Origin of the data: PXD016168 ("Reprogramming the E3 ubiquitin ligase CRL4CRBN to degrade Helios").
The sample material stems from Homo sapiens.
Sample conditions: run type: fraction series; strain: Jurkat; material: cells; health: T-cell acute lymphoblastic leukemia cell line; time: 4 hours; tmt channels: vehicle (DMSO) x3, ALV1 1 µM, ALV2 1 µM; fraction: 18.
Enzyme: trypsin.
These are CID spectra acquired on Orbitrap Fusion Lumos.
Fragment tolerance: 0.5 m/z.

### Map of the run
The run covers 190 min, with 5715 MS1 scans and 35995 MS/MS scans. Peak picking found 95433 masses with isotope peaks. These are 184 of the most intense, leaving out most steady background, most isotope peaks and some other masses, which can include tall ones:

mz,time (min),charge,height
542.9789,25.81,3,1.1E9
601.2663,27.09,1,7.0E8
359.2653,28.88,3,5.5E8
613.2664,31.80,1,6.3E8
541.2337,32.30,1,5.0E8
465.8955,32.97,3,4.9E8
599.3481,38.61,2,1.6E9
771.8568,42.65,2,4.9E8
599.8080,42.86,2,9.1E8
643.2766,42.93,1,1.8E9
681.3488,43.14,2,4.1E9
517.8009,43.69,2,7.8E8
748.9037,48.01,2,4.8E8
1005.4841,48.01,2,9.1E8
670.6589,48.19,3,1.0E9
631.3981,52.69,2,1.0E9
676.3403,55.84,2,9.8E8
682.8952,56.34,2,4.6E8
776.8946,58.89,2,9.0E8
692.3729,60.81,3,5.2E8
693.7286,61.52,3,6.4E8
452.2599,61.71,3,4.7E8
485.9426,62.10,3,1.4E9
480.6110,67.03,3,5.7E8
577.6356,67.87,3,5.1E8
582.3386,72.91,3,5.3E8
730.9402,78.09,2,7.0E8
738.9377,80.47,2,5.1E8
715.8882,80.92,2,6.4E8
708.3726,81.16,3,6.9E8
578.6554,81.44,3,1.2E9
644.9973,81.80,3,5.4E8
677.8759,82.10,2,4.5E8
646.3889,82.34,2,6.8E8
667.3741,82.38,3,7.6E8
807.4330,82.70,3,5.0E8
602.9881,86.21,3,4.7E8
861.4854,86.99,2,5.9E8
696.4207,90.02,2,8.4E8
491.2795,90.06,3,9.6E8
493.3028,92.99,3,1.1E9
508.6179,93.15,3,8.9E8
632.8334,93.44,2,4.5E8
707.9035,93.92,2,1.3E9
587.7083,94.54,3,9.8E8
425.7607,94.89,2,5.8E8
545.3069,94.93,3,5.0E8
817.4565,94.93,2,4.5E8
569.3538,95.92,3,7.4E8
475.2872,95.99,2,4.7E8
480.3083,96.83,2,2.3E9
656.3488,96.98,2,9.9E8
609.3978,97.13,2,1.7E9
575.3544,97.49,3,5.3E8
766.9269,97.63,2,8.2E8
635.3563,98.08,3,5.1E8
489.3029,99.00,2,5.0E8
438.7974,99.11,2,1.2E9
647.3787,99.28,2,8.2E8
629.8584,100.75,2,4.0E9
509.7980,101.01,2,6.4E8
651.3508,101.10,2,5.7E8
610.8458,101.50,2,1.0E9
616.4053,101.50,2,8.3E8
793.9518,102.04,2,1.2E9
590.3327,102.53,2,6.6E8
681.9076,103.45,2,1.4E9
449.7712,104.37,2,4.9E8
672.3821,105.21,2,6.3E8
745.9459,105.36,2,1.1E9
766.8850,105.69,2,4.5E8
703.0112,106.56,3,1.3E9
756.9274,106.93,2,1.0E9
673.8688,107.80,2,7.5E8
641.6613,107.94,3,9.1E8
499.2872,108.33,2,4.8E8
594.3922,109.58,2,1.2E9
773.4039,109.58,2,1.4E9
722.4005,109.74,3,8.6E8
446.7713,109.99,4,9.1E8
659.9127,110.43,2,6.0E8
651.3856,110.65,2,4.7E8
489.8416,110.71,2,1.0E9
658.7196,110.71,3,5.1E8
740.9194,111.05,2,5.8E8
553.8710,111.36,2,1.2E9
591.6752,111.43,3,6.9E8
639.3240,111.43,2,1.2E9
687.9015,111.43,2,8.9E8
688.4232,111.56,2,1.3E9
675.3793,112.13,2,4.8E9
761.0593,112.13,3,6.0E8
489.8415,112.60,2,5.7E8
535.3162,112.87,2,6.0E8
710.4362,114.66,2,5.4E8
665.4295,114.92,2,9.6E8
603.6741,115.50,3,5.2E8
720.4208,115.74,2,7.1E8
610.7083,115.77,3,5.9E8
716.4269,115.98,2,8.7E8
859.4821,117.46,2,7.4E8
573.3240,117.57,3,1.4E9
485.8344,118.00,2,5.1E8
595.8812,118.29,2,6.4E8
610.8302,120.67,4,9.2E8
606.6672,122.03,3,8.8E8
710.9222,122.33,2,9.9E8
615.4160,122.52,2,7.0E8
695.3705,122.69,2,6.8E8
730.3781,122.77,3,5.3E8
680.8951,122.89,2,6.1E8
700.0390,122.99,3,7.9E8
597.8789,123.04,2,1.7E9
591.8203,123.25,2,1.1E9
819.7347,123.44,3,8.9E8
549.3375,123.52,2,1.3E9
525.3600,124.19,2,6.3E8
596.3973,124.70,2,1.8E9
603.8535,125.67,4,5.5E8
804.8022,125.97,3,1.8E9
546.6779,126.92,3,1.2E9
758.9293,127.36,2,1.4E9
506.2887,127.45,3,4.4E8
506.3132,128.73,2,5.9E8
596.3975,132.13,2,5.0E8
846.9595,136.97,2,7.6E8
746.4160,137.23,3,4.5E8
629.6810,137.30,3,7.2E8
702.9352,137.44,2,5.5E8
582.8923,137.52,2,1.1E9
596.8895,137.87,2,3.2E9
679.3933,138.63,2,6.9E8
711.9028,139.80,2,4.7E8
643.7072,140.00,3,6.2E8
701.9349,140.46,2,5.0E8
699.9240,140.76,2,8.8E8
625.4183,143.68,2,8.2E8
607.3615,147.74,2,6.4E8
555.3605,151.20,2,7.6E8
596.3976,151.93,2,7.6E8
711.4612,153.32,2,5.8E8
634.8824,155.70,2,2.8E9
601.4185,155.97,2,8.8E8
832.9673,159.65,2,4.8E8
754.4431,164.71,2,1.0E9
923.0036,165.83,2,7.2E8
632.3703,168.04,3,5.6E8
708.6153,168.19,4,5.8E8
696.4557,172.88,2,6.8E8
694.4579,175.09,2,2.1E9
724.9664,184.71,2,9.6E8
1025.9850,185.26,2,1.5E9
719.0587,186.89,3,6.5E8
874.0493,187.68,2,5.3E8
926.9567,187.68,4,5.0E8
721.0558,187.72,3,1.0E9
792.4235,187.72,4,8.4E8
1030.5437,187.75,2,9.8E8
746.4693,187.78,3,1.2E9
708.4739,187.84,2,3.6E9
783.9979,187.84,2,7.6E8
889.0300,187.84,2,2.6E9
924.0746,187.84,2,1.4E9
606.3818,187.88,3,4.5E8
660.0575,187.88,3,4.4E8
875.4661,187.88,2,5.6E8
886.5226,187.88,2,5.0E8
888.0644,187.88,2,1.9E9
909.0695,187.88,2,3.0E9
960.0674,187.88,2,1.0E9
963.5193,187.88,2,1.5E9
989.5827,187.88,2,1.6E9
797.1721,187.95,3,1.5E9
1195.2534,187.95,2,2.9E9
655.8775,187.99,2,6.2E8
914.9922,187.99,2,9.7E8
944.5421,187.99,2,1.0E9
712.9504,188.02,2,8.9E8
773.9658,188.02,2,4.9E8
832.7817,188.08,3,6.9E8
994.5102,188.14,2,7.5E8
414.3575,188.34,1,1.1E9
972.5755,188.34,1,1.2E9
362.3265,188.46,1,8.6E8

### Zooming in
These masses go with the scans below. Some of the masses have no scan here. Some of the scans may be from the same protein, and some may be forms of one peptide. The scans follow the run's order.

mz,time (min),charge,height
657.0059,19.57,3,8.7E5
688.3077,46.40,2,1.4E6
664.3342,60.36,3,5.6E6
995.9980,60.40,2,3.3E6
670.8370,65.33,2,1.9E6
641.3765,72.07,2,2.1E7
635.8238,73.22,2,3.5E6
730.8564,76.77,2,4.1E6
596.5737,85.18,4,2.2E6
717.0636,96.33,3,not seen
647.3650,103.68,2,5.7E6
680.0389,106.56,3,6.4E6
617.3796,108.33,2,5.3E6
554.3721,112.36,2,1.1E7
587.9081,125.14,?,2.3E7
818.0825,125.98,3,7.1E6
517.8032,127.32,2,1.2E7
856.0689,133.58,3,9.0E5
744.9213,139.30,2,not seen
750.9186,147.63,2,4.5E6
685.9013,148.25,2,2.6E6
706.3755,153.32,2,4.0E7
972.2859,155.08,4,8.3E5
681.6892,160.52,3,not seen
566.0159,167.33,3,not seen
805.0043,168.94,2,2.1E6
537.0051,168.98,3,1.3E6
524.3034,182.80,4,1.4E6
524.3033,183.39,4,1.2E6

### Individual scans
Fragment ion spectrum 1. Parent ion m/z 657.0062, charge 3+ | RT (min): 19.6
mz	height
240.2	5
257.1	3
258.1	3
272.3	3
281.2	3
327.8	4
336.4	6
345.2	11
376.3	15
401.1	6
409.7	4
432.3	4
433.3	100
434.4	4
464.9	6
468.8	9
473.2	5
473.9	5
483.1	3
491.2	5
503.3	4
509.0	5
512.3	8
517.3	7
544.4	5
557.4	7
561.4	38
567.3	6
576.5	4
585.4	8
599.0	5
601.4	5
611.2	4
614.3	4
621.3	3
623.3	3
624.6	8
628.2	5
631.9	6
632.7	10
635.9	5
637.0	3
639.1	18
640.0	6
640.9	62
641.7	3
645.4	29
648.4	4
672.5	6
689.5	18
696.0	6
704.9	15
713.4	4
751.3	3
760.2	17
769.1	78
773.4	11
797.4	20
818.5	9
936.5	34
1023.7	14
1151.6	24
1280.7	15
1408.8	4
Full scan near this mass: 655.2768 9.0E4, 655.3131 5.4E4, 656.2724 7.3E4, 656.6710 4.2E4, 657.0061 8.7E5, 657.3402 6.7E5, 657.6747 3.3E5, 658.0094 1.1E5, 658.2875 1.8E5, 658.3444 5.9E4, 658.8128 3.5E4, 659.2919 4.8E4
Peptide matches:
1) [TMT6plex]-QQATDYSQEQQGK[TMT6plex], 99%
Fragment matches: 345.2 is y4++, 376.3 is y1, 433.3 is y2, 434.4 is y2 M+1, 464.9 is y6-H2O++, 468.8 is b6++, 473.9 is y6++, 503.3 is b7-H2O++, 512.3 is b7++, 517.3 is y7++, 544.4 is y3-NH3, 557.4 is b3, 561.4 is y3, 567.3 is b8-H2O++, 576.5 is b8++, 599.0 is y8++, 631.9 is b9-H2O++, 640.9 is b9++, 672.5 is y4-NH3, 689.5 is y4, 696.0 is b10-H2O++, 704.9 is b10++, 760.2 is b11-H2O++, 769.1 is b11++, 773.4 is b5, 797.4 is b12++ or y12-H2O++, 818.5 is y5, 936.5 is b6, 1023.7 is b7, 1151.6 is b8, 1280.7 is b9, 1408.8 is b10

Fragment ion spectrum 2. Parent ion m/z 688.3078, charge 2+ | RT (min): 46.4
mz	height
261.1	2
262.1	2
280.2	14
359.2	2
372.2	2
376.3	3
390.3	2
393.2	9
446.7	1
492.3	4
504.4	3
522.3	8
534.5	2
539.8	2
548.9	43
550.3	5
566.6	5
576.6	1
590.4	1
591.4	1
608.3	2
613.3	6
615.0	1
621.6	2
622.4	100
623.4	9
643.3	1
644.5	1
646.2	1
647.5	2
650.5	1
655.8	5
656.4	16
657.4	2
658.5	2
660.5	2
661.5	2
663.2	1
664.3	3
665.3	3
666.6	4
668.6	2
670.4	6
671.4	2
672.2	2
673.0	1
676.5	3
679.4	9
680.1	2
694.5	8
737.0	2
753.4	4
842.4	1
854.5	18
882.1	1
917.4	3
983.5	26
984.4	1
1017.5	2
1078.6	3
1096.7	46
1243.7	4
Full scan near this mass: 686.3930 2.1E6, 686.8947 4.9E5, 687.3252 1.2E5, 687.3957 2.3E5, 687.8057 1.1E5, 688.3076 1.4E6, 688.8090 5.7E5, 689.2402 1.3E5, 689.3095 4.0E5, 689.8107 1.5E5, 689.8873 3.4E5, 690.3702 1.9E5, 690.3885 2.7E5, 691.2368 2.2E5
Peptide matches:
1) [TMT6plex]-EYTAC[Carbamidomethyl]ELM[Oxidation]N, 99%
Fragment matches: 280.2 is y2, 376.3 is y3-NH3, 393.2 is y3, 522.3 is y4 or b2, 623.4 is b3, 664.3 is y5-H2O, 665.3 is y5-NH3, 676.5 is b4-H2O, 679.4 is parent-H2O++, 694.5 is b4, 753.4 is y6, 854.5 is b5 or y7, 983.5 is b6, 984.4 is b6 M+1, 1078.6 is b7-H2O, 1096.7 is b7, 1243.7 is b8

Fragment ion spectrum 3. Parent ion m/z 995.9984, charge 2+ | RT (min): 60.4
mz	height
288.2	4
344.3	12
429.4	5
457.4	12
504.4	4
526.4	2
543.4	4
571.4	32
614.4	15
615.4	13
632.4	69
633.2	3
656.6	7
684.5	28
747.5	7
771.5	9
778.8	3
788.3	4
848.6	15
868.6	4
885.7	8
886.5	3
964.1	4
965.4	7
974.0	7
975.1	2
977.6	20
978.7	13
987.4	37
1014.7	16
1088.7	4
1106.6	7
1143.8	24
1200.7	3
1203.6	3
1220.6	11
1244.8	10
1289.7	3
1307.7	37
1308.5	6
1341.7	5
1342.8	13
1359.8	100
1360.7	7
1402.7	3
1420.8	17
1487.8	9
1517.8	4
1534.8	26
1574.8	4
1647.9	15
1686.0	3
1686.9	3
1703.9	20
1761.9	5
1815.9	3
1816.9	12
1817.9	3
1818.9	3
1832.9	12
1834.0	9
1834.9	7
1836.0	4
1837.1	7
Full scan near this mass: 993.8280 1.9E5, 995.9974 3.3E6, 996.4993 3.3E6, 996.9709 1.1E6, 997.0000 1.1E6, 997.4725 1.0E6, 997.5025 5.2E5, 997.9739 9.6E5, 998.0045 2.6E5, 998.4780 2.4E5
Peptide matches:
1) [TMT6plex]-NLNLSNEETDQSEIR, 99%
Fragment matches: 288.2 is y2, 344.3 is b1, 429.4 is a2, 457.4 is b2, 504.4 is y4, 543.4 is a3, 571.4 is b3, 614.4 is y5-H2O, 632.4 is y5, 656.6 is a4, 684.5 is b4, 747.5 is y6, 771.5 is b5, 848.6 is y7, 868.6 is b6-NH3, 885.7 is b6, 886.5 is b6 M+1, 977.6 is y8, 978.7 is y8 M+1, 987.4 is parent-H2O++, 1014.7 is b7, 1088.7 is y9-H2O, 1106.6 is y9, 1143.8 is b8, 1203.6 is y10-NH3, 1220.6 is y10, 1244.8 is b9, 1289.7 is y11-H2O, 1307.7 is y11, 1341.7 is b10-H2O, 1342.8 is b10-NH3, 1359.8 is b10, 1360.7 is b10 M+1, 1402.7 is y12-H2O, 1420.8 is y12, 1487.8 is b11, 1517.8 is y13-NH3, 1534.8 is y13, 1574.8 is b12, 1647.9 is y14, 1686.0 is b13-H2O, 1703.9 is b13, 1816.9 is b14, 1817.9 is b14 M+1

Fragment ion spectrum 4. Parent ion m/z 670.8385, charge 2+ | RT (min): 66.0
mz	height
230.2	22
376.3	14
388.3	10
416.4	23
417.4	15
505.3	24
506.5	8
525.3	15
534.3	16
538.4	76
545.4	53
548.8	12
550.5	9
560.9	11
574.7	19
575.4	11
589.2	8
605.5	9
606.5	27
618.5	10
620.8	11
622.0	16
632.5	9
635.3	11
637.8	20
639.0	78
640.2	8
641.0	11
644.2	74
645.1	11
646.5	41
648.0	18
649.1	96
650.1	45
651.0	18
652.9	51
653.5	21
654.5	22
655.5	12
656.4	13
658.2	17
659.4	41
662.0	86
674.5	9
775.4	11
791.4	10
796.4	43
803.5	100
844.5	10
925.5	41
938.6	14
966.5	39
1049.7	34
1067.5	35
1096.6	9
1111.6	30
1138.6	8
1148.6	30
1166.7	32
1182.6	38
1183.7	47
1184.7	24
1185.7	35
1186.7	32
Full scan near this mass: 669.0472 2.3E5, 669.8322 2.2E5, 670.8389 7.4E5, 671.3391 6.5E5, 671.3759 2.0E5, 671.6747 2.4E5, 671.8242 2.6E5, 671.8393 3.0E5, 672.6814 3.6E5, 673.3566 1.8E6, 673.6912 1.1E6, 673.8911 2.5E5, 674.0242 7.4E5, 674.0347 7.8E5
Peptide matches:
1) [TMT6plex]-WEEEYTVR, 99%
Fragment matches: 388.3 is a1, 416.4 is b1, 538.4 is y4, 545.4 is b2, 646.5 is a3, 656.4 is b3-H2O, 662.0 is parent-H2O++, 674.5 is b3, 775.4 is a4, 796.4 is y6, 803.5 is b4, 925.5 is y7, 938.6 is a5, 966.5 is b5, 1067.5 is b6, 1148.6 is b7-H2O, 1166.7 is b7

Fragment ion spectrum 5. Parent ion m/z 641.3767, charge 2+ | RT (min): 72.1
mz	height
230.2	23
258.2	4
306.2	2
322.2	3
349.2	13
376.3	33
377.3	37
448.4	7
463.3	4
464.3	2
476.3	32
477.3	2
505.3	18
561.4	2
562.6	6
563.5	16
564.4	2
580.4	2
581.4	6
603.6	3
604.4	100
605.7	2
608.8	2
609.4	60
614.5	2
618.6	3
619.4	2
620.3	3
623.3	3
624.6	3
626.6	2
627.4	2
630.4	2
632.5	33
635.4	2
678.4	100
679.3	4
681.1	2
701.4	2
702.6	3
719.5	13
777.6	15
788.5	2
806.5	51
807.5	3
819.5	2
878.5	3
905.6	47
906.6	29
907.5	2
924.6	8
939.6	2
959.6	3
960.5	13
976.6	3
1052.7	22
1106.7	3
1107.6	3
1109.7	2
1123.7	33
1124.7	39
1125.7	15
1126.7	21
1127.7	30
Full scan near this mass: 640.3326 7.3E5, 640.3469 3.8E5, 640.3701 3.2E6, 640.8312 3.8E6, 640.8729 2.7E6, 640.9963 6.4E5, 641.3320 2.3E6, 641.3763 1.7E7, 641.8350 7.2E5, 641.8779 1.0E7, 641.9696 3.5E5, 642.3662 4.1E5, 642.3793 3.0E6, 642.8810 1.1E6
Peptide matches:
1) [TMT6plex]-FVSDVEK[TMT6plex], 99%
Fragment matches: 349.2 is a1, 376.3 is y1, 377.3 is b1, 448.4 is a2, 476.3 is b2, 477.3 is b2 M+1, 505.3 is y2, 563.5 is b3, 564.4 is b3 M+1, 604.4 is y3, 632.5 is parent-H2O++, 678.4 is b4, 679.3 is b4 M+1, 701.4 is y4-H2O, 719.5 is y4, 777.6 is b5, 788.5 is y5-H2O, 806.5 is y5, 807.5 is y5 M+1, 878.5 is a6, 905.6 is y6

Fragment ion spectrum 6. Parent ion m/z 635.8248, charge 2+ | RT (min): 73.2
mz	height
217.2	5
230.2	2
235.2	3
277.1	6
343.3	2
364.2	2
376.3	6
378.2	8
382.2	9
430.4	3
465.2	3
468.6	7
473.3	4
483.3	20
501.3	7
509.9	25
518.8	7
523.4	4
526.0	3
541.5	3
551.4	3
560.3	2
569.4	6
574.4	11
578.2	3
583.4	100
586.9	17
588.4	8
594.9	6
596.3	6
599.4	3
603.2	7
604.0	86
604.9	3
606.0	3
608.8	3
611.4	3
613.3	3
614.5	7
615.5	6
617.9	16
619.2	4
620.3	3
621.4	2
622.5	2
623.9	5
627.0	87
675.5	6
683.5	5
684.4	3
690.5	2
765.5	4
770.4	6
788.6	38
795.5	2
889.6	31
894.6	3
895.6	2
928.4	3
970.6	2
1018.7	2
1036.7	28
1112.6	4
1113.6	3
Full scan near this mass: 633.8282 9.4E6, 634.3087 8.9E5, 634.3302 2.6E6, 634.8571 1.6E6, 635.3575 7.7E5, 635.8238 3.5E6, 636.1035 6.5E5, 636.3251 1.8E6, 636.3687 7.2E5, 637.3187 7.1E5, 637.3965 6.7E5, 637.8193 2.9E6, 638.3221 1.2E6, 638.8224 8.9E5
Peptide matches:
1) [TMT6plex]-LSASSLTM[Oxidation]ES, 99%
Fragment matches: 217.2 is y2-H2O, 235.2 is y2, 343.3 is b1, 364.2 is y3-H2O, 382.2 is y3, 430.4 is b2, 465.2 is y4-H2O, 473.3 is a3, 483.3 is y4, 501.3 is b3, 578.2 is y5-H2O, 588.4 is b4, 596.3 is y5, 627.0 is parent-H2O++, 675.5 is b5, 683.5 is y6, 684.4 is y6 M+1, 770.4 is y7, 788.6 is b6, 889.6 is b7, 928.4 is y9, 1018.7 is b8-H2O, 1036.7 is b8

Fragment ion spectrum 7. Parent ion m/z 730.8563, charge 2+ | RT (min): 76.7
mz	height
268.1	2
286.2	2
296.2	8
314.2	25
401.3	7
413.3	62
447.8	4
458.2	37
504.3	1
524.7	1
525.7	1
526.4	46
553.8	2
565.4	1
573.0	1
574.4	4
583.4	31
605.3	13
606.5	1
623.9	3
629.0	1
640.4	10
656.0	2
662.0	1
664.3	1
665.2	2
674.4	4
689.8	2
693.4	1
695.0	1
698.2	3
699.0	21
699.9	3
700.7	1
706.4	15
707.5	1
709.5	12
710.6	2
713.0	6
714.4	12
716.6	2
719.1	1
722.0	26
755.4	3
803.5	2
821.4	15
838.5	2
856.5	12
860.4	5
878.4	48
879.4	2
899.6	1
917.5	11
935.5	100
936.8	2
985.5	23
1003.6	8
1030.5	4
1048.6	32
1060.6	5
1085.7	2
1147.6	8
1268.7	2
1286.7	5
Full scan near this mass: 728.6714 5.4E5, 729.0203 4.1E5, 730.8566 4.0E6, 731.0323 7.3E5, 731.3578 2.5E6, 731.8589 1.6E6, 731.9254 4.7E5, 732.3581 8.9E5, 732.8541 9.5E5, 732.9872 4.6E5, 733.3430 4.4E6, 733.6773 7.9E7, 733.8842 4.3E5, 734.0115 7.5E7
Peptide matches: unidentified

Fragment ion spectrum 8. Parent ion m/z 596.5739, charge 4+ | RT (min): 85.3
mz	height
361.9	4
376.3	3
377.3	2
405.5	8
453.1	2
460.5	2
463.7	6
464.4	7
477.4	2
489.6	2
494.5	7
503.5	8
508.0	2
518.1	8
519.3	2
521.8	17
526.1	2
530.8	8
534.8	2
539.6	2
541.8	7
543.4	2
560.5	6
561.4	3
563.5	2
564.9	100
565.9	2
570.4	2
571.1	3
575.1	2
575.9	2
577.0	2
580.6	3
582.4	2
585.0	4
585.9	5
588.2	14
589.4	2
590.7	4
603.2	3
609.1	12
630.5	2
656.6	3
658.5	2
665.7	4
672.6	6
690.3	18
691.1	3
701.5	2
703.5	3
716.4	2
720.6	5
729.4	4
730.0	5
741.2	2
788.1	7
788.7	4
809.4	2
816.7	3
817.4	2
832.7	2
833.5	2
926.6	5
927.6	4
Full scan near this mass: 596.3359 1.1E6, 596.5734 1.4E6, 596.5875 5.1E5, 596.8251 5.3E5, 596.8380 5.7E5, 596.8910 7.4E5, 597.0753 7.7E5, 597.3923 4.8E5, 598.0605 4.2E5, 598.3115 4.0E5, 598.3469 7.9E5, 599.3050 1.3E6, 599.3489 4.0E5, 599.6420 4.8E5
Peptide matches:
1) [TMT6plex]-EPEHSPVPGGLQPQILHYR, 99%
Fragment matches: 588.2 is y4, 609.1 is b10++, 690.3 is y12++, 809.4 is b5, 926.6 is y7, 927.6 is y7 M+1

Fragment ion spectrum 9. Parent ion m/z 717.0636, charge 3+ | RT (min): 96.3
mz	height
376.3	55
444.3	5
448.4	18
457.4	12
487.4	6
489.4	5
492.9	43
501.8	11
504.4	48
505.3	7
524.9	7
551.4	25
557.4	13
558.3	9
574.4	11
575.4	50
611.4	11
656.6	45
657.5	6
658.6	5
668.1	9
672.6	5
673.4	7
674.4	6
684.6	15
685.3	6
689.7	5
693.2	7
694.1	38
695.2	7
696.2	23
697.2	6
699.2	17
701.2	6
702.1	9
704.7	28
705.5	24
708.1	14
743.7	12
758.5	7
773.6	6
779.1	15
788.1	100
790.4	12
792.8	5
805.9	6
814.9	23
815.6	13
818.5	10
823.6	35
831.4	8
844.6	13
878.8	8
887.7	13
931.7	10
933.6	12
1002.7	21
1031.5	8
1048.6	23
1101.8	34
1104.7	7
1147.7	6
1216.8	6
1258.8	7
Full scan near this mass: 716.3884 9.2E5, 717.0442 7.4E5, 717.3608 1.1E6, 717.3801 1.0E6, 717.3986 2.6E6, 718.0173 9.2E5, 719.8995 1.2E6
Peptide matches:
1) [TMT6plex]-TLLVSTSAVDN[Deamidated]NEAQK[TMT6plex], 75%
2) [TMT6plex]-TLLVSTSAVDNN[Deamidated]EAQK[TMT6plex], 20%
Too few site-determining ions to place the modification firmly.
Fragment matches under the best match: 376.3 is y1, 444.3 is b2, 487.4 is y2-NH3, 492.9 is b8-H2O++, 501.8 is b8++, 504.4 is y2, 505.3 is y2 M+1, 524.9 is y7++, 551.4 is b9++, 557.4 is b3, 574.4 is y8++, 575.4 is y3, 656.6 is b4, 743.7 is b5, 779.1 is b13-H2O++, 788.1 is b13++, 818.5 is y5, 823.6 is b14++, 844.6 is b6, 887.7 is b15++, 931.7 is b7, 933.6 is y6, 1002.7 is b8, 1031.5 is y7-NH3, 1048.6 is y7, 1101.8 is b9, 1147.7 is y8, 1216.8 is b10

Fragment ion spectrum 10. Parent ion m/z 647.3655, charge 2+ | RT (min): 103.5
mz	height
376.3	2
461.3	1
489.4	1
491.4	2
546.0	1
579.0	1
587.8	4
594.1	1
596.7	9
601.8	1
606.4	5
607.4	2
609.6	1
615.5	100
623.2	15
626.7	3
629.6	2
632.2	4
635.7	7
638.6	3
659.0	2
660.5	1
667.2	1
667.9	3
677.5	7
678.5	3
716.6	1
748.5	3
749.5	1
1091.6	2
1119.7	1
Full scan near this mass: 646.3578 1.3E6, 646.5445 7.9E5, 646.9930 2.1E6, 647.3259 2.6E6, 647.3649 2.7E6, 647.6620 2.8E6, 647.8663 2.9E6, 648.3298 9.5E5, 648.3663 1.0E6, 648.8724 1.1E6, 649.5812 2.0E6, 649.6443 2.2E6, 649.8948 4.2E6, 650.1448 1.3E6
Peptide matches:
1) [TMT6plex]-MSVLNM[Oxidation]VVR, 65%
2) [TMT6plex]-M[Oxidation]SVLNMVVR, 20%
Too few site-determining ions to place the modification firmly.
Fragment matches under the best match: 638.6 is parent-H2O++, 1091.6 is a8

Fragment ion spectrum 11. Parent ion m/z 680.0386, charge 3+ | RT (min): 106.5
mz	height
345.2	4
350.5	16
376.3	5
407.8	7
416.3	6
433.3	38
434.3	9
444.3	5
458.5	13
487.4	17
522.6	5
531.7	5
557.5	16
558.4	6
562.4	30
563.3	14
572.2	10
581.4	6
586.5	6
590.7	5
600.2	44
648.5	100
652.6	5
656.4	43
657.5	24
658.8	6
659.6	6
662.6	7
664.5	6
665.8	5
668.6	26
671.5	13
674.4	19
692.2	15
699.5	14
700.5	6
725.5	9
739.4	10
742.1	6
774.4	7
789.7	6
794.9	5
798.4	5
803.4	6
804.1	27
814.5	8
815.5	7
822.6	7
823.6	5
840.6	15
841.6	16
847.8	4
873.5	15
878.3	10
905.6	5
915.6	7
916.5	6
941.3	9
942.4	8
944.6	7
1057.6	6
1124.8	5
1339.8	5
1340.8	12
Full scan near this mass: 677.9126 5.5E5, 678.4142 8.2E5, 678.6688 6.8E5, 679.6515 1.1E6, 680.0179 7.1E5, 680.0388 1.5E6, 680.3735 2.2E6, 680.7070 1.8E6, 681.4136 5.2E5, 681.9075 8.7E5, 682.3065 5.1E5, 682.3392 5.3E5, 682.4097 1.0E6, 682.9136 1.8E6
Peptide matches:
1) [TMT6plex]-DVIVPSPWTDHEGK[TMT6plex], 99%
Fragment matches: 345.2 is b1, 350.5 is y4++, 376.3 is y1, 407.8 is y5++, 433.3 is y2, 434.3 is y2 M+1, 444.3 is b2, 458.5 is y6++, 557.5 is b3, 558.4 is b3 M+1, 562.4 is y3, 563.3 is y3 M+1, 600.2 is y8++, 656.4 is b4, 657.5 is b4 M+1, 674.4 is parent-H2O+++, 692.2 is y10++, 699.5 is y4, 700.5 is y4 M+1, 725.5 is a5, 803.4 is b12++, 814.5 is y5, 822.6 is b6-H2O, 823.6 is b6-H2O M+1, 840.6 is b6, 915.6 is y6, 916.5 is y6 M+1, 1339.8 is b10

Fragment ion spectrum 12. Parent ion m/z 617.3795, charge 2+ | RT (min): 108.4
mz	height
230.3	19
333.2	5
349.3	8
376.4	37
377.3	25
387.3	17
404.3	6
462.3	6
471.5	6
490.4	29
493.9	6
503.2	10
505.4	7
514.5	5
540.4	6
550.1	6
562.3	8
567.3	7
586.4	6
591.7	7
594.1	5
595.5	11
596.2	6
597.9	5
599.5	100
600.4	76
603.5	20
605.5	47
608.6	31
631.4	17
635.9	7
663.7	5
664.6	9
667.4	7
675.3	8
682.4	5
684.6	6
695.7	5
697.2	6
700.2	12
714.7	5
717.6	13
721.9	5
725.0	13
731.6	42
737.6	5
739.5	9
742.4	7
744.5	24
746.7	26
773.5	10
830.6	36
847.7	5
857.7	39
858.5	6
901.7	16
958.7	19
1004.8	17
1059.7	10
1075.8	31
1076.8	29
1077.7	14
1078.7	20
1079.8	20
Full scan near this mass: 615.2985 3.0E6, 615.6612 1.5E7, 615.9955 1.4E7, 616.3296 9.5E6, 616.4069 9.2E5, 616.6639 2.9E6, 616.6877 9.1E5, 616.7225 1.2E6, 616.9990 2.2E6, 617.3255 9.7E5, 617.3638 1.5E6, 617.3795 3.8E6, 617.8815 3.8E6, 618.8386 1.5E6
Peptide matches:
1) [TMT6plex]-FLLQVQTR, 99%
Fragment matches: 349.3 is a1, 377.3 is b1, 387.3 is y3-NH3, 404.3 is y3, 462.3 is a2, 490.4 is b2, 603.5 is b3, 608.6 is parent-H2O++, 631.4 is y5, 731.6 is b4, 744.5 is y6, 830.6 is b5, 857.7 is y7, 858.5 is y7 M+1, 958.7 is b6, 1059.7 is b7

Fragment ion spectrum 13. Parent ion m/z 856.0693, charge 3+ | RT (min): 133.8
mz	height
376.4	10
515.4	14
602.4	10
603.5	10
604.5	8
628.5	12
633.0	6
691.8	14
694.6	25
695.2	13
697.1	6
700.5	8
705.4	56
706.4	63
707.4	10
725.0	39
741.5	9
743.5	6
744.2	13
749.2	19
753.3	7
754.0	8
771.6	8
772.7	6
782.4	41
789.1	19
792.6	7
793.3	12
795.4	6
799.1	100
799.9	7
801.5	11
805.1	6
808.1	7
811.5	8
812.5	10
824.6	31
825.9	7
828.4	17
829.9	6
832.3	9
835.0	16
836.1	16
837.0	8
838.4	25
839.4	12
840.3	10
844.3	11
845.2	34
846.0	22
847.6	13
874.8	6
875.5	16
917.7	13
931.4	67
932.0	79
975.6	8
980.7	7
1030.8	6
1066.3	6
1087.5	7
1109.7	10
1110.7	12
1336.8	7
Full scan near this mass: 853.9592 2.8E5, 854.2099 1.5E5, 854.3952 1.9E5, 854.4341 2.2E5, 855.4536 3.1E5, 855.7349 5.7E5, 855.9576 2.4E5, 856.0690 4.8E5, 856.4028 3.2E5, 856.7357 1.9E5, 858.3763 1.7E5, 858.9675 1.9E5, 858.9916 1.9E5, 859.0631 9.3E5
Peptide matches: no reliable match

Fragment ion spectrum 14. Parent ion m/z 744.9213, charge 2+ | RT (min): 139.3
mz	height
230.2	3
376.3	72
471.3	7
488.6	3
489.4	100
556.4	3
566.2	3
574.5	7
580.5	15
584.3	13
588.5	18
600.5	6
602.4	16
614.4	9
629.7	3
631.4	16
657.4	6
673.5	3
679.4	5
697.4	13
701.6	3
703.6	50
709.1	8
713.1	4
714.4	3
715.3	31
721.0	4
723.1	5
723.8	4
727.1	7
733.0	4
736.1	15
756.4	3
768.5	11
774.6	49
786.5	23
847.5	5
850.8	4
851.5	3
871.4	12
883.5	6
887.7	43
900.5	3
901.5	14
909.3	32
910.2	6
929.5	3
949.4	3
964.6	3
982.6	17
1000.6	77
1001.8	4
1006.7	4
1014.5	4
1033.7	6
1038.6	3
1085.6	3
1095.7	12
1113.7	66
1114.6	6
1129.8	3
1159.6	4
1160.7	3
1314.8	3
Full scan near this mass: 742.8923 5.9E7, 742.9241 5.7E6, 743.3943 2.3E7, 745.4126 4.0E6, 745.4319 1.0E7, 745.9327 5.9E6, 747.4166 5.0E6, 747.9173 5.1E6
Peptide matches:
1) ETEEILADVLK[TMT6plex], 99%
Fragment matches: 376.3 is y1, 471.3 is b4-H2O, 489.4 is y2, 584.3 is b5-H2O, 588.5 is y3, 602.4 is b5, 697.4 is b6-H2O, 703.6 is y4, 715.3 is b6, 736.1 is parent-H2O++, 768.5 is b7-H2O, 774.6 is y5, 786.5 is b7, 883.5 is b8-H2O, 887.7 is y6, 901.5 is b8, 982.6 is b9-H2O, 1000.6 is y7 or b9, 1095.7 is b10-H2O, 1113.7 is b10, 1114.6 is b10 M+1, 1129.8 is y8

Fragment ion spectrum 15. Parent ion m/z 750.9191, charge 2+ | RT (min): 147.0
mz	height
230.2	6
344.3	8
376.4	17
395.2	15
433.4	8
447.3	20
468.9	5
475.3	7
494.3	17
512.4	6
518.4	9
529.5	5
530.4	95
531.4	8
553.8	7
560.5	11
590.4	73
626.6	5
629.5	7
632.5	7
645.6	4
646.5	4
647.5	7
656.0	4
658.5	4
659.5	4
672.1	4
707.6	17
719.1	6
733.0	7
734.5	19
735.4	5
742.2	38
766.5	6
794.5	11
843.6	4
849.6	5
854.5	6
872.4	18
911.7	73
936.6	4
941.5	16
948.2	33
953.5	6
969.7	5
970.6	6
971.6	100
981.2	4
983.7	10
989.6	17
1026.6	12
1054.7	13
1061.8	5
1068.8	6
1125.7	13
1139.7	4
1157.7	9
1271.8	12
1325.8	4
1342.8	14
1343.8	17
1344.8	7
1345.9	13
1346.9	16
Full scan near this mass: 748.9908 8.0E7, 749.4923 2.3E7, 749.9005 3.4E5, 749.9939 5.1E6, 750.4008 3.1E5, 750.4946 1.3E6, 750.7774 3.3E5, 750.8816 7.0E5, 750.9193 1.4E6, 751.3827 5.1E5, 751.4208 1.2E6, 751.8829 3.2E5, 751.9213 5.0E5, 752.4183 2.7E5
Peptide matches:
1) [TMT6plex]-NMDGFFIAK[TMT6plex], 99%
Fragment matches: 344.3 is b1, 376.4 is y1, 447.3 is a2 or y2, 475.3 is b2, 560.5 is y3, 590.4 is b3, 629.5 is b4-H2O, 647.5 is b4, 707.6 is y4, 742.2 is parent-H2O++, 766.5 is a5, 794.5 is b5, 854.5 is y5, 911.7 is y6, 941.5 is b6, 1026.6 is y7, 1054.7 is b7, 1125.7 is b8, 1139.7 is y8-H2O, 1157.7 is y8

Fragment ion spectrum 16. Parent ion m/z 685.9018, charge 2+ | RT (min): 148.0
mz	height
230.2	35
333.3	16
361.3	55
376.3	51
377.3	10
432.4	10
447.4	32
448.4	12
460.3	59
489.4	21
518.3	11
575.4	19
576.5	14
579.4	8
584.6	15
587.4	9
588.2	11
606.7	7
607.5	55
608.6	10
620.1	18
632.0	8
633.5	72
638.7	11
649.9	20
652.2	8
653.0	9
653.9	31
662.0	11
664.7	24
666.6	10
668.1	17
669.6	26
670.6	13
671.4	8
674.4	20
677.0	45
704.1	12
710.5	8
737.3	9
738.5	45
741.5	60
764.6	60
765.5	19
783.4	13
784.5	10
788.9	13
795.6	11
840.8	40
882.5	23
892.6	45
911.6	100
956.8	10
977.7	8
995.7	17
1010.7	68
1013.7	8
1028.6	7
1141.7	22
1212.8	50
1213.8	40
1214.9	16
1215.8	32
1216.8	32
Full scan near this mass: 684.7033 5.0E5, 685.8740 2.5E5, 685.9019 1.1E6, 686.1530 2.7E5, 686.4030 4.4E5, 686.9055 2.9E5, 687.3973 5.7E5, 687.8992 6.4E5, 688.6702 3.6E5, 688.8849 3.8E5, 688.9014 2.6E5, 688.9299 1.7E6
Peptide matches:
1) [TMT6plex]-MVFMGSLK[TMT6plex], 99%
Fragment matches: 333.3 is a1, 361.3 is b1, 376.3 is y1, 377.3 is y1 M+1, 432.4 is a2, 460.3 is b2, 489.4 is y2, 576.5 is y3, 579.4 is a3, 607.5 is b3, 608.6 is b3 M+1, 633.5 is y4, 677.0 is parent-H2O++, 710.5 is a4, 738.5 is b4, 764.6 is y5, 765.5 is y5 M+1, 795.6 is b5, 882.5 is b6, 911.6 is y6, 995.7 is b7, 1010.7 is y7

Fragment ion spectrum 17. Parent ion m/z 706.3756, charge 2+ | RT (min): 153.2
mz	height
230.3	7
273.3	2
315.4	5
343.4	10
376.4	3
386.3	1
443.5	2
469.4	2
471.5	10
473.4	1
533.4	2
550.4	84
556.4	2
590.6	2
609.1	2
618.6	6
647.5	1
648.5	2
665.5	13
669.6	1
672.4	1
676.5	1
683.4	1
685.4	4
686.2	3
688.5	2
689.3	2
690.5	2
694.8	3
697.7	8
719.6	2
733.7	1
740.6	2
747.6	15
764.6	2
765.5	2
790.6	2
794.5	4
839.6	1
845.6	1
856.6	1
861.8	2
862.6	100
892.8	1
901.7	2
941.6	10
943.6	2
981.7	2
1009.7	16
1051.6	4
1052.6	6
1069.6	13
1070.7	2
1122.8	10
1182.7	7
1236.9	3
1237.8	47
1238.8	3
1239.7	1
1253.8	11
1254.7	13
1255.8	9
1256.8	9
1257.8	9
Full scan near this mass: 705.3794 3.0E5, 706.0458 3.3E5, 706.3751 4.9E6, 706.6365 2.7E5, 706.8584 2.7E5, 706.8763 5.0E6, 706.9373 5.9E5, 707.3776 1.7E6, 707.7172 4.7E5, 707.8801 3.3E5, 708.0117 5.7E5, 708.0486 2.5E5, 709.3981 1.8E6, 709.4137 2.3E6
Peptide matches:
1) [TMT6plex]-LQFEDFIDR, 99%
Fragment matches: 273.3 is y2-NH3, 315.4 is a1, 343.4 is b1, 471.5 is b2, 533.4 is y4-NH3, 550.4 is y4, 590.6 is a3, 618.6 is b3, 665.5 is y5, 697.7 is parent-H2O++, 719.6 is a4, 747.6 is b4, 794.5 is y6, 862.6 is b5, 941.6 is y7, 981.7 is a6, 1009.7 is b6, 1051.6 is y8-H2O, 1052.6 is y8-NH3, 1069.6 is y8, 1070.7 is y8 M+1, 1122.8 is b7, 1237.8 is b8, 1238.8 is b8 M+1

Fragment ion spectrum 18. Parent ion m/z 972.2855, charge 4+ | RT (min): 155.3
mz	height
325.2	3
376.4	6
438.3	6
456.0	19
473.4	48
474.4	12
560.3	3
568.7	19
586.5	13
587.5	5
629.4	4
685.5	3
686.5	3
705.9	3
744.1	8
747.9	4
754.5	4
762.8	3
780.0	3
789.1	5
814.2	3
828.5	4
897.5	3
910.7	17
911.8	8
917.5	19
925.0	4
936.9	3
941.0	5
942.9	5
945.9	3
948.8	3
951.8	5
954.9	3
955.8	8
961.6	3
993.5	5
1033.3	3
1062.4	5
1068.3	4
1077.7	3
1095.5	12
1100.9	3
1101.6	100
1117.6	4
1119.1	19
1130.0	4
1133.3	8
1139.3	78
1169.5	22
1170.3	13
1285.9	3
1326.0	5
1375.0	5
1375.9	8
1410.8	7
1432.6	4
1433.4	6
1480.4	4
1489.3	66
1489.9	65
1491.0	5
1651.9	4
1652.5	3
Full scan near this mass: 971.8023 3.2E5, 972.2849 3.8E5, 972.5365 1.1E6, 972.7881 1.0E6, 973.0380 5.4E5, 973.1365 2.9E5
Peptide matches:
1) [TMT6plex]-K[TMT6plex]FSNSIPQSQTGNSETATPTNVDLPQVIPK[TMT6plex], 90%
Fragment matches: 376.4 is y1, 456.0 is y6++, 473.4 is y2, 474.4 is y2 M+1, 568.7 is b6++, 586.5 is y3, 685.5 is y4, 910.7 is y6, 911.8 is y6 M+1, 917.5 is b4-H2O, 1119.1 is b17++, 1169.5 is b18++, 1375.0 is b22++, 1432.6 is b23++, 1489.3 is b24++

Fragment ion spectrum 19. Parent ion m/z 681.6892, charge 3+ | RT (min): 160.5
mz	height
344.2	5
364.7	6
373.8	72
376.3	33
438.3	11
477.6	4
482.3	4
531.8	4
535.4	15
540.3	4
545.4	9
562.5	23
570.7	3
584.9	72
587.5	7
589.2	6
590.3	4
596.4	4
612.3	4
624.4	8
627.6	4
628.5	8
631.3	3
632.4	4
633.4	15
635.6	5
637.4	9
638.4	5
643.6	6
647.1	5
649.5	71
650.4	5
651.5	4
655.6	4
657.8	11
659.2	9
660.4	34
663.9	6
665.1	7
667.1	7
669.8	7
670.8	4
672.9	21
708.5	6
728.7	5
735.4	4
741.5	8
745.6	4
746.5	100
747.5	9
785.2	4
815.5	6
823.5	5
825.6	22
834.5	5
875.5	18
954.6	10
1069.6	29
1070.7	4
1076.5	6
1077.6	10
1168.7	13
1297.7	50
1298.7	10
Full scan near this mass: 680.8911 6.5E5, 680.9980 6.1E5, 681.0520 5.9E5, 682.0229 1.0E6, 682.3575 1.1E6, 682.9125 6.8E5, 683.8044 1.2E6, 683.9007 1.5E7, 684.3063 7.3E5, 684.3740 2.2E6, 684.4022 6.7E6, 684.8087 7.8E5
Peptide matches:
1) [TMT6plex]-TTLYDMDVEPSWK[TMT6plex], 99%
Fragment matches: 373.8 is y4++, 376.3 is y1, 438.3 is y5++, 535.4 is b7++, 545.4 is b3 or y7++, 562.5 is y2, 584.9 is b8++, 632.4 is y3-NH3, 649.5 is y3, 650.4 is y3 M+1, 708.5 is b4, 746.5 is y4, 747.5 is y4 M+1, 823.5 is b5, 825.6 is b12-H2O++, 834.5 is b12++, 875.5 is y5, 954.6 is b6, 1069.6 is b7, 1070.7 is b7 M+1, 1168.7 is b8, 1297.7 is b9, 1298.7 is b9 M+1

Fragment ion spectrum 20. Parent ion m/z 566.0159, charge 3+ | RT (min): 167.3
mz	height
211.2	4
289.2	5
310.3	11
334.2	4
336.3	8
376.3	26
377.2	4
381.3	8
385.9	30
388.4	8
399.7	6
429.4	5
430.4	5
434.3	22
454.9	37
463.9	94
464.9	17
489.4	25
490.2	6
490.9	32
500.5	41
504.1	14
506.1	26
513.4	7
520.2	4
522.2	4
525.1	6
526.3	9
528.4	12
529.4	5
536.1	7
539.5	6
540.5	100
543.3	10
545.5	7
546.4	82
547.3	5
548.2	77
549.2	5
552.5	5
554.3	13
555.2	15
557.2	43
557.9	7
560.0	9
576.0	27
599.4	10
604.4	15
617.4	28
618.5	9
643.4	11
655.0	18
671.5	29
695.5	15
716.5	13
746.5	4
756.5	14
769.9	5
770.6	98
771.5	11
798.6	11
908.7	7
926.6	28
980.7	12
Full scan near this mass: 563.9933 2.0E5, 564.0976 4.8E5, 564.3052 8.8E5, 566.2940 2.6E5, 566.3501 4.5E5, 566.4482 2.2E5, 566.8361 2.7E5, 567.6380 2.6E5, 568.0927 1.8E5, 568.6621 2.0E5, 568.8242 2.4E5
Peptide matches:
1) [TMT6plex]-SLLQVPLVAGTVNR, 99%
Fragment matches: 289.2 is y2, 385.9 is b5++, 388.4 is y3, 463.9 is y9++, 489.4 is y4, 490.2 is y4 M+1, 490.9 is b7++, 513.4 is y10++, 528.4 is y5-H2O, 540.5 is b8++, 543.3 is b3, 546.4 is y5, 547.3 is y5 M+1, 576.0 is b9++, 599.4 is y6-H2O, 604.4 is b10++, 617.4 is y6, 618.5 is y6 M+1, 655.0 is b11++, 671.5 is b4, 695.5 is b12-H2O++, 716.5 is y7, 770.6 is b5, 771.5 is b5 M+1, 926.6 is y9, 980.7 is b7

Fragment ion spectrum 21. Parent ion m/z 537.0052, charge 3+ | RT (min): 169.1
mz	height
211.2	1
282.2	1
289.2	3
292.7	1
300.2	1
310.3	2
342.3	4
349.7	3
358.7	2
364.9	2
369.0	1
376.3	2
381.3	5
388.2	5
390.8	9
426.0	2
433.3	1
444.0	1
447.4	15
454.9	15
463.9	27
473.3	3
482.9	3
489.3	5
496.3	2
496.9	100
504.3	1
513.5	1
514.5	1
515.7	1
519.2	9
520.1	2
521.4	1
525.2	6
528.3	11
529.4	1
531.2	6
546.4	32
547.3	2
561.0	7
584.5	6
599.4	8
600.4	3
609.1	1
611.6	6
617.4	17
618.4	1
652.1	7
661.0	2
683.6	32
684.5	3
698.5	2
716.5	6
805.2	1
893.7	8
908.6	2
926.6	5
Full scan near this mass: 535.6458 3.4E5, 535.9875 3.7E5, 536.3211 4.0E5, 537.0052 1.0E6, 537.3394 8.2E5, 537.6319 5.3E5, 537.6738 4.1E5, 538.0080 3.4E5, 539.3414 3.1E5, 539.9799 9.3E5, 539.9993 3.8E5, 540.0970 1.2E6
Against scan 20, this peptide measures about 87.03 Da lighter. Recurring here: that scan's y2, y3, y4, y5, y6, y7, y9 and y9++. Shifted by that mass, divided by the ion's charge: that scan's b4 to 584.5 (b3 here), b5 to 683.6 (b4 here), b7 to 893.7 (b6 here), b7++ to 447.4 (b6++ here), b8++ to 496.9 (b7++ here).
Peptide matches:
1) [TMT6plex]-LLQVPLVAGTVNR, 99%
Fragment matches: 289.2 is y2, 349.7 is y7-H2O++, 358.7 is y7++, 388.2 is y3, 390.8 is b5++, 447.4 is b6++, 454.9 is y9-H2O++, 463.9 is y9++, 489.3 is y4, 496.9 is b7++, 528.3 is y5-H2O, 529.4 is y5-H2O M+1, 546.4 is y5, 547.3 is y5 M+1, 561.0 is b9++, 584.5 is b3, 599.4 is y6-H2O, 611.6 is b10++, 617.4 is y6, 618.4 is y6 M+1, 652.1 is b11-H2O++, 661.0 is b11++, 683.6 is b4, 684.5 is b4 M+1, 698.5 is y7-H2O, 716.5 is y7, 893.7 is b6, 926.6 is y9

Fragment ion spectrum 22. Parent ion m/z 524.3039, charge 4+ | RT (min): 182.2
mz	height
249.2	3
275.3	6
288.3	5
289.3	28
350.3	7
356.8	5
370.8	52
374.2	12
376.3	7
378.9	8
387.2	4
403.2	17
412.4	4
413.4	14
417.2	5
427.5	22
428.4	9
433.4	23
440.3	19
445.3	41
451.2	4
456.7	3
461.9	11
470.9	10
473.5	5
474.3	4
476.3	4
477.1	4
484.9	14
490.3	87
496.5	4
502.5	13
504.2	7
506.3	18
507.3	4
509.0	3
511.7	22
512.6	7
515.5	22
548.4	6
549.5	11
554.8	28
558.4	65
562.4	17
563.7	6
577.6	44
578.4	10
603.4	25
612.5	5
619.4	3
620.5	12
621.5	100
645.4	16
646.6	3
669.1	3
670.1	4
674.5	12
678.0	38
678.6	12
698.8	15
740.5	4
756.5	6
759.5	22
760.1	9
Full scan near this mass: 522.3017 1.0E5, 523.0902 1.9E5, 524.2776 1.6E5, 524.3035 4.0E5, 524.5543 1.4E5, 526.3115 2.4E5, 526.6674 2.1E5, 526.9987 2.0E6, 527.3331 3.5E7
Peptide matches:
1) [TMT6plex]-PLHYISWLVGHEGK[TMT6plex], 99%
Fragment matches: 289.3 is b3++, 370.8 is b4++, 376.3 is y1, 412.4 is a2, 427.5 is b5++, 433.4 is y2, 440.3 is b2, 470.9 is b6++, 484.9 is y7++, 554.8 is b7-H2O++ or b12+++, 562.4 is y3, 577.6 is b3, 578.4 is b3 M+1, 620.5 is b8++, 621.5 is y9++, 678.0 is y10++, 698.8 is b10++, 740.5 is b4, 756.5 is y5, 759.5 is y11++

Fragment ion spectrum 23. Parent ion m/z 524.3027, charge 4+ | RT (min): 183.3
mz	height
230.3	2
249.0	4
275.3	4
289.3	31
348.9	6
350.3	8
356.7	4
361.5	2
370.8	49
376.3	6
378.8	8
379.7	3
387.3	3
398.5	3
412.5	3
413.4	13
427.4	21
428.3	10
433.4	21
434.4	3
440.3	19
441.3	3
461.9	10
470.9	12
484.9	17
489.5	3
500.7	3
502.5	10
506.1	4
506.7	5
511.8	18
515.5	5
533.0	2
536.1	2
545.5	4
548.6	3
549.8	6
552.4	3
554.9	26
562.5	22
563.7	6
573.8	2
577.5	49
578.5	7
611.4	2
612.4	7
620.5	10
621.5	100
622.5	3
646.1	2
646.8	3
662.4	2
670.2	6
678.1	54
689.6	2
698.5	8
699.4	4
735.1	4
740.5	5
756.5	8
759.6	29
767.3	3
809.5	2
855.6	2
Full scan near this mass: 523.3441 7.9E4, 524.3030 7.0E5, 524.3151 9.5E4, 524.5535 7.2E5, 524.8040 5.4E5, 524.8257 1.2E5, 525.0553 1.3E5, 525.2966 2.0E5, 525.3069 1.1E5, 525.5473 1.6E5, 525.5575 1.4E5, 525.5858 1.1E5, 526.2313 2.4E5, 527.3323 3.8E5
The same precursor as scan 22. The peaks in common include that scan's y1, y2, y3, y5, y7++, y9++, y10++ and y11++.
Peptide matches:
1) [TMT6plex]-PLHYISWLVGHEGK[TMT6plex], 99%
Fragment matches: 289.3 is b3++, 370.8 is b4++, 376.3 is y1, 412.5 is a2, 427.4 is b5++, 433.4 is y2, 434.4 is y2 M+1, 440.3 is b2, 441.3 is b2 M+1, 470.9 is b6++, 484.9 is y7++, 511.8 is b11+++, 554.9 is b7-H2O++ or b12+++, 562.5 is y3, 577.5 is b3 or y8++, 620.5 is b8++, 621.5 is y9++, 678.1 is y10++, 698.5 is b10++, 740.5 is b4, 756.5 is y5, 759.6 is y11++, 855.6 is y6

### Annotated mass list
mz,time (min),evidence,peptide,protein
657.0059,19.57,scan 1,[TMT6plex]-QQATDYSQEQQGK[TMT6plex],HIVEP1
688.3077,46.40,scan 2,[TMT6plex]-EYTAC[Carbamidomethyl]ELM[Oxidation]N,FARSB
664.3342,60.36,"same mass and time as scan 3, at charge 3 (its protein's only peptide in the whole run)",[TMT6plex]-NLNLSNEETDQSEIR,PALB2 (rests on one peptide)
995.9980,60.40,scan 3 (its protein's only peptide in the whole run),[TMT6plex]-NLNLSNEETDQSEIR,PALB2 (rests on one peptide)
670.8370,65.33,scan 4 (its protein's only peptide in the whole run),[TMT6plex]-WEEEYTVR,IFFO1 (rests on one peptide)
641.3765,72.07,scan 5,[TMT6plex]-FVSDVEK[TMT6plex],NFX1
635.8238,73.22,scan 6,[TMT6plex]-LSASSLTM[Oxidation]ES,HNRNPU
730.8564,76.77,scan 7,no label,-
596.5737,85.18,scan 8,[TMT6plex]-EPEHSPVPGGLQPQILHYR,HIVEP1
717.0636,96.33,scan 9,[TMT6plex]-TLLVSTSAVDN[Deamidated]NEAQK[TMT6plex] (site uncertain),RBM26
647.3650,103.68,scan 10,[TMT6plex]-MSVLNM[Oxidation]VVR (site uncertain),TSR1
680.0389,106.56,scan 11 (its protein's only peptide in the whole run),[TMT6plex]-DVIVPSPWTDHEGK[TMT6plex],BORA (rests on one peptide)
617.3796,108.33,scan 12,[TMT6plex]-FLLQVQTR,MAPKBP1
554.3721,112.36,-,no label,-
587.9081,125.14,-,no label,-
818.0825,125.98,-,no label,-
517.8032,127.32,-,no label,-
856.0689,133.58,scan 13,no label,-
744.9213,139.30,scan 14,ETEEILADVLK[TMT6plex],EIF6
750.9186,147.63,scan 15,[TMT6plex]-NMDGFFIAK[TMT6plex],NOP2
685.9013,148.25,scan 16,[TMT6plex]-MVFMGSLK[TMT6plex],NRDC
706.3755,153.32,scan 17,[TMT6plex]-LQFEDFIDR,TIPIN
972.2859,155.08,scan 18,[TMT6plex]-K[TMT6plex]FSNSIPQSQTGNSETATPTNVDLPQVIPK[TMT6plex],NOP2
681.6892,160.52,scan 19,[TMT6plex]-TTLYDMDVEPSWK[TMT6plex],MAPKBP1
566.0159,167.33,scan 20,[TMT6plex]-SLLQVPLVAGTVNR,EIF6
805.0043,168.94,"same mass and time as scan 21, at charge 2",[TMT6plex]-LLQVPLVAGTVNR,EIF6
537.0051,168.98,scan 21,[TMT6plex]-LLQVPLVAGTVNR,EIF6
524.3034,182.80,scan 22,[TMT6plex]-PLHYISWLVGHEGK[TMT6plex],NRDC
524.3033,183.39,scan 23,[TMT6plex]-PLHYISWLVGHEGK[TMT6plex],NRDC

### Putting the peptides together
- Scans 1 and 8: 2 peptides of Zinc finger protein 40 (HIVEP1, P15822). These scans cover residues 649-661 and 996-1014 of its 2718 residues.
- Scans 12 and 19: 2 peptides of Mitogen-activated protein kinase-binding protein 1 (MAPKBP1, O60336). These scans cover residues 617-629 and 1101-1108 of its 1514 residues.
- Scans 14, 20 and 21: 3 peptides of Eukaryotic translation initiation factor 6 (EIF6, P56537). These scans cover residues 124-134 and 175-188 of its 245 residues.
- Scans 15 and 18: 2 peptides of 28S rRNA (cytosine(4447)-C(5))-methyltransferase (NOP2, P46087). These scans cover residues 575-583 and 586-615 of its 812 residues.
- Scans 16, 22 and 23: 2 peptides of Nardilysin (NRDC, O43847). These scans cover residues 238-245 and 457-470 of its 1151 residues.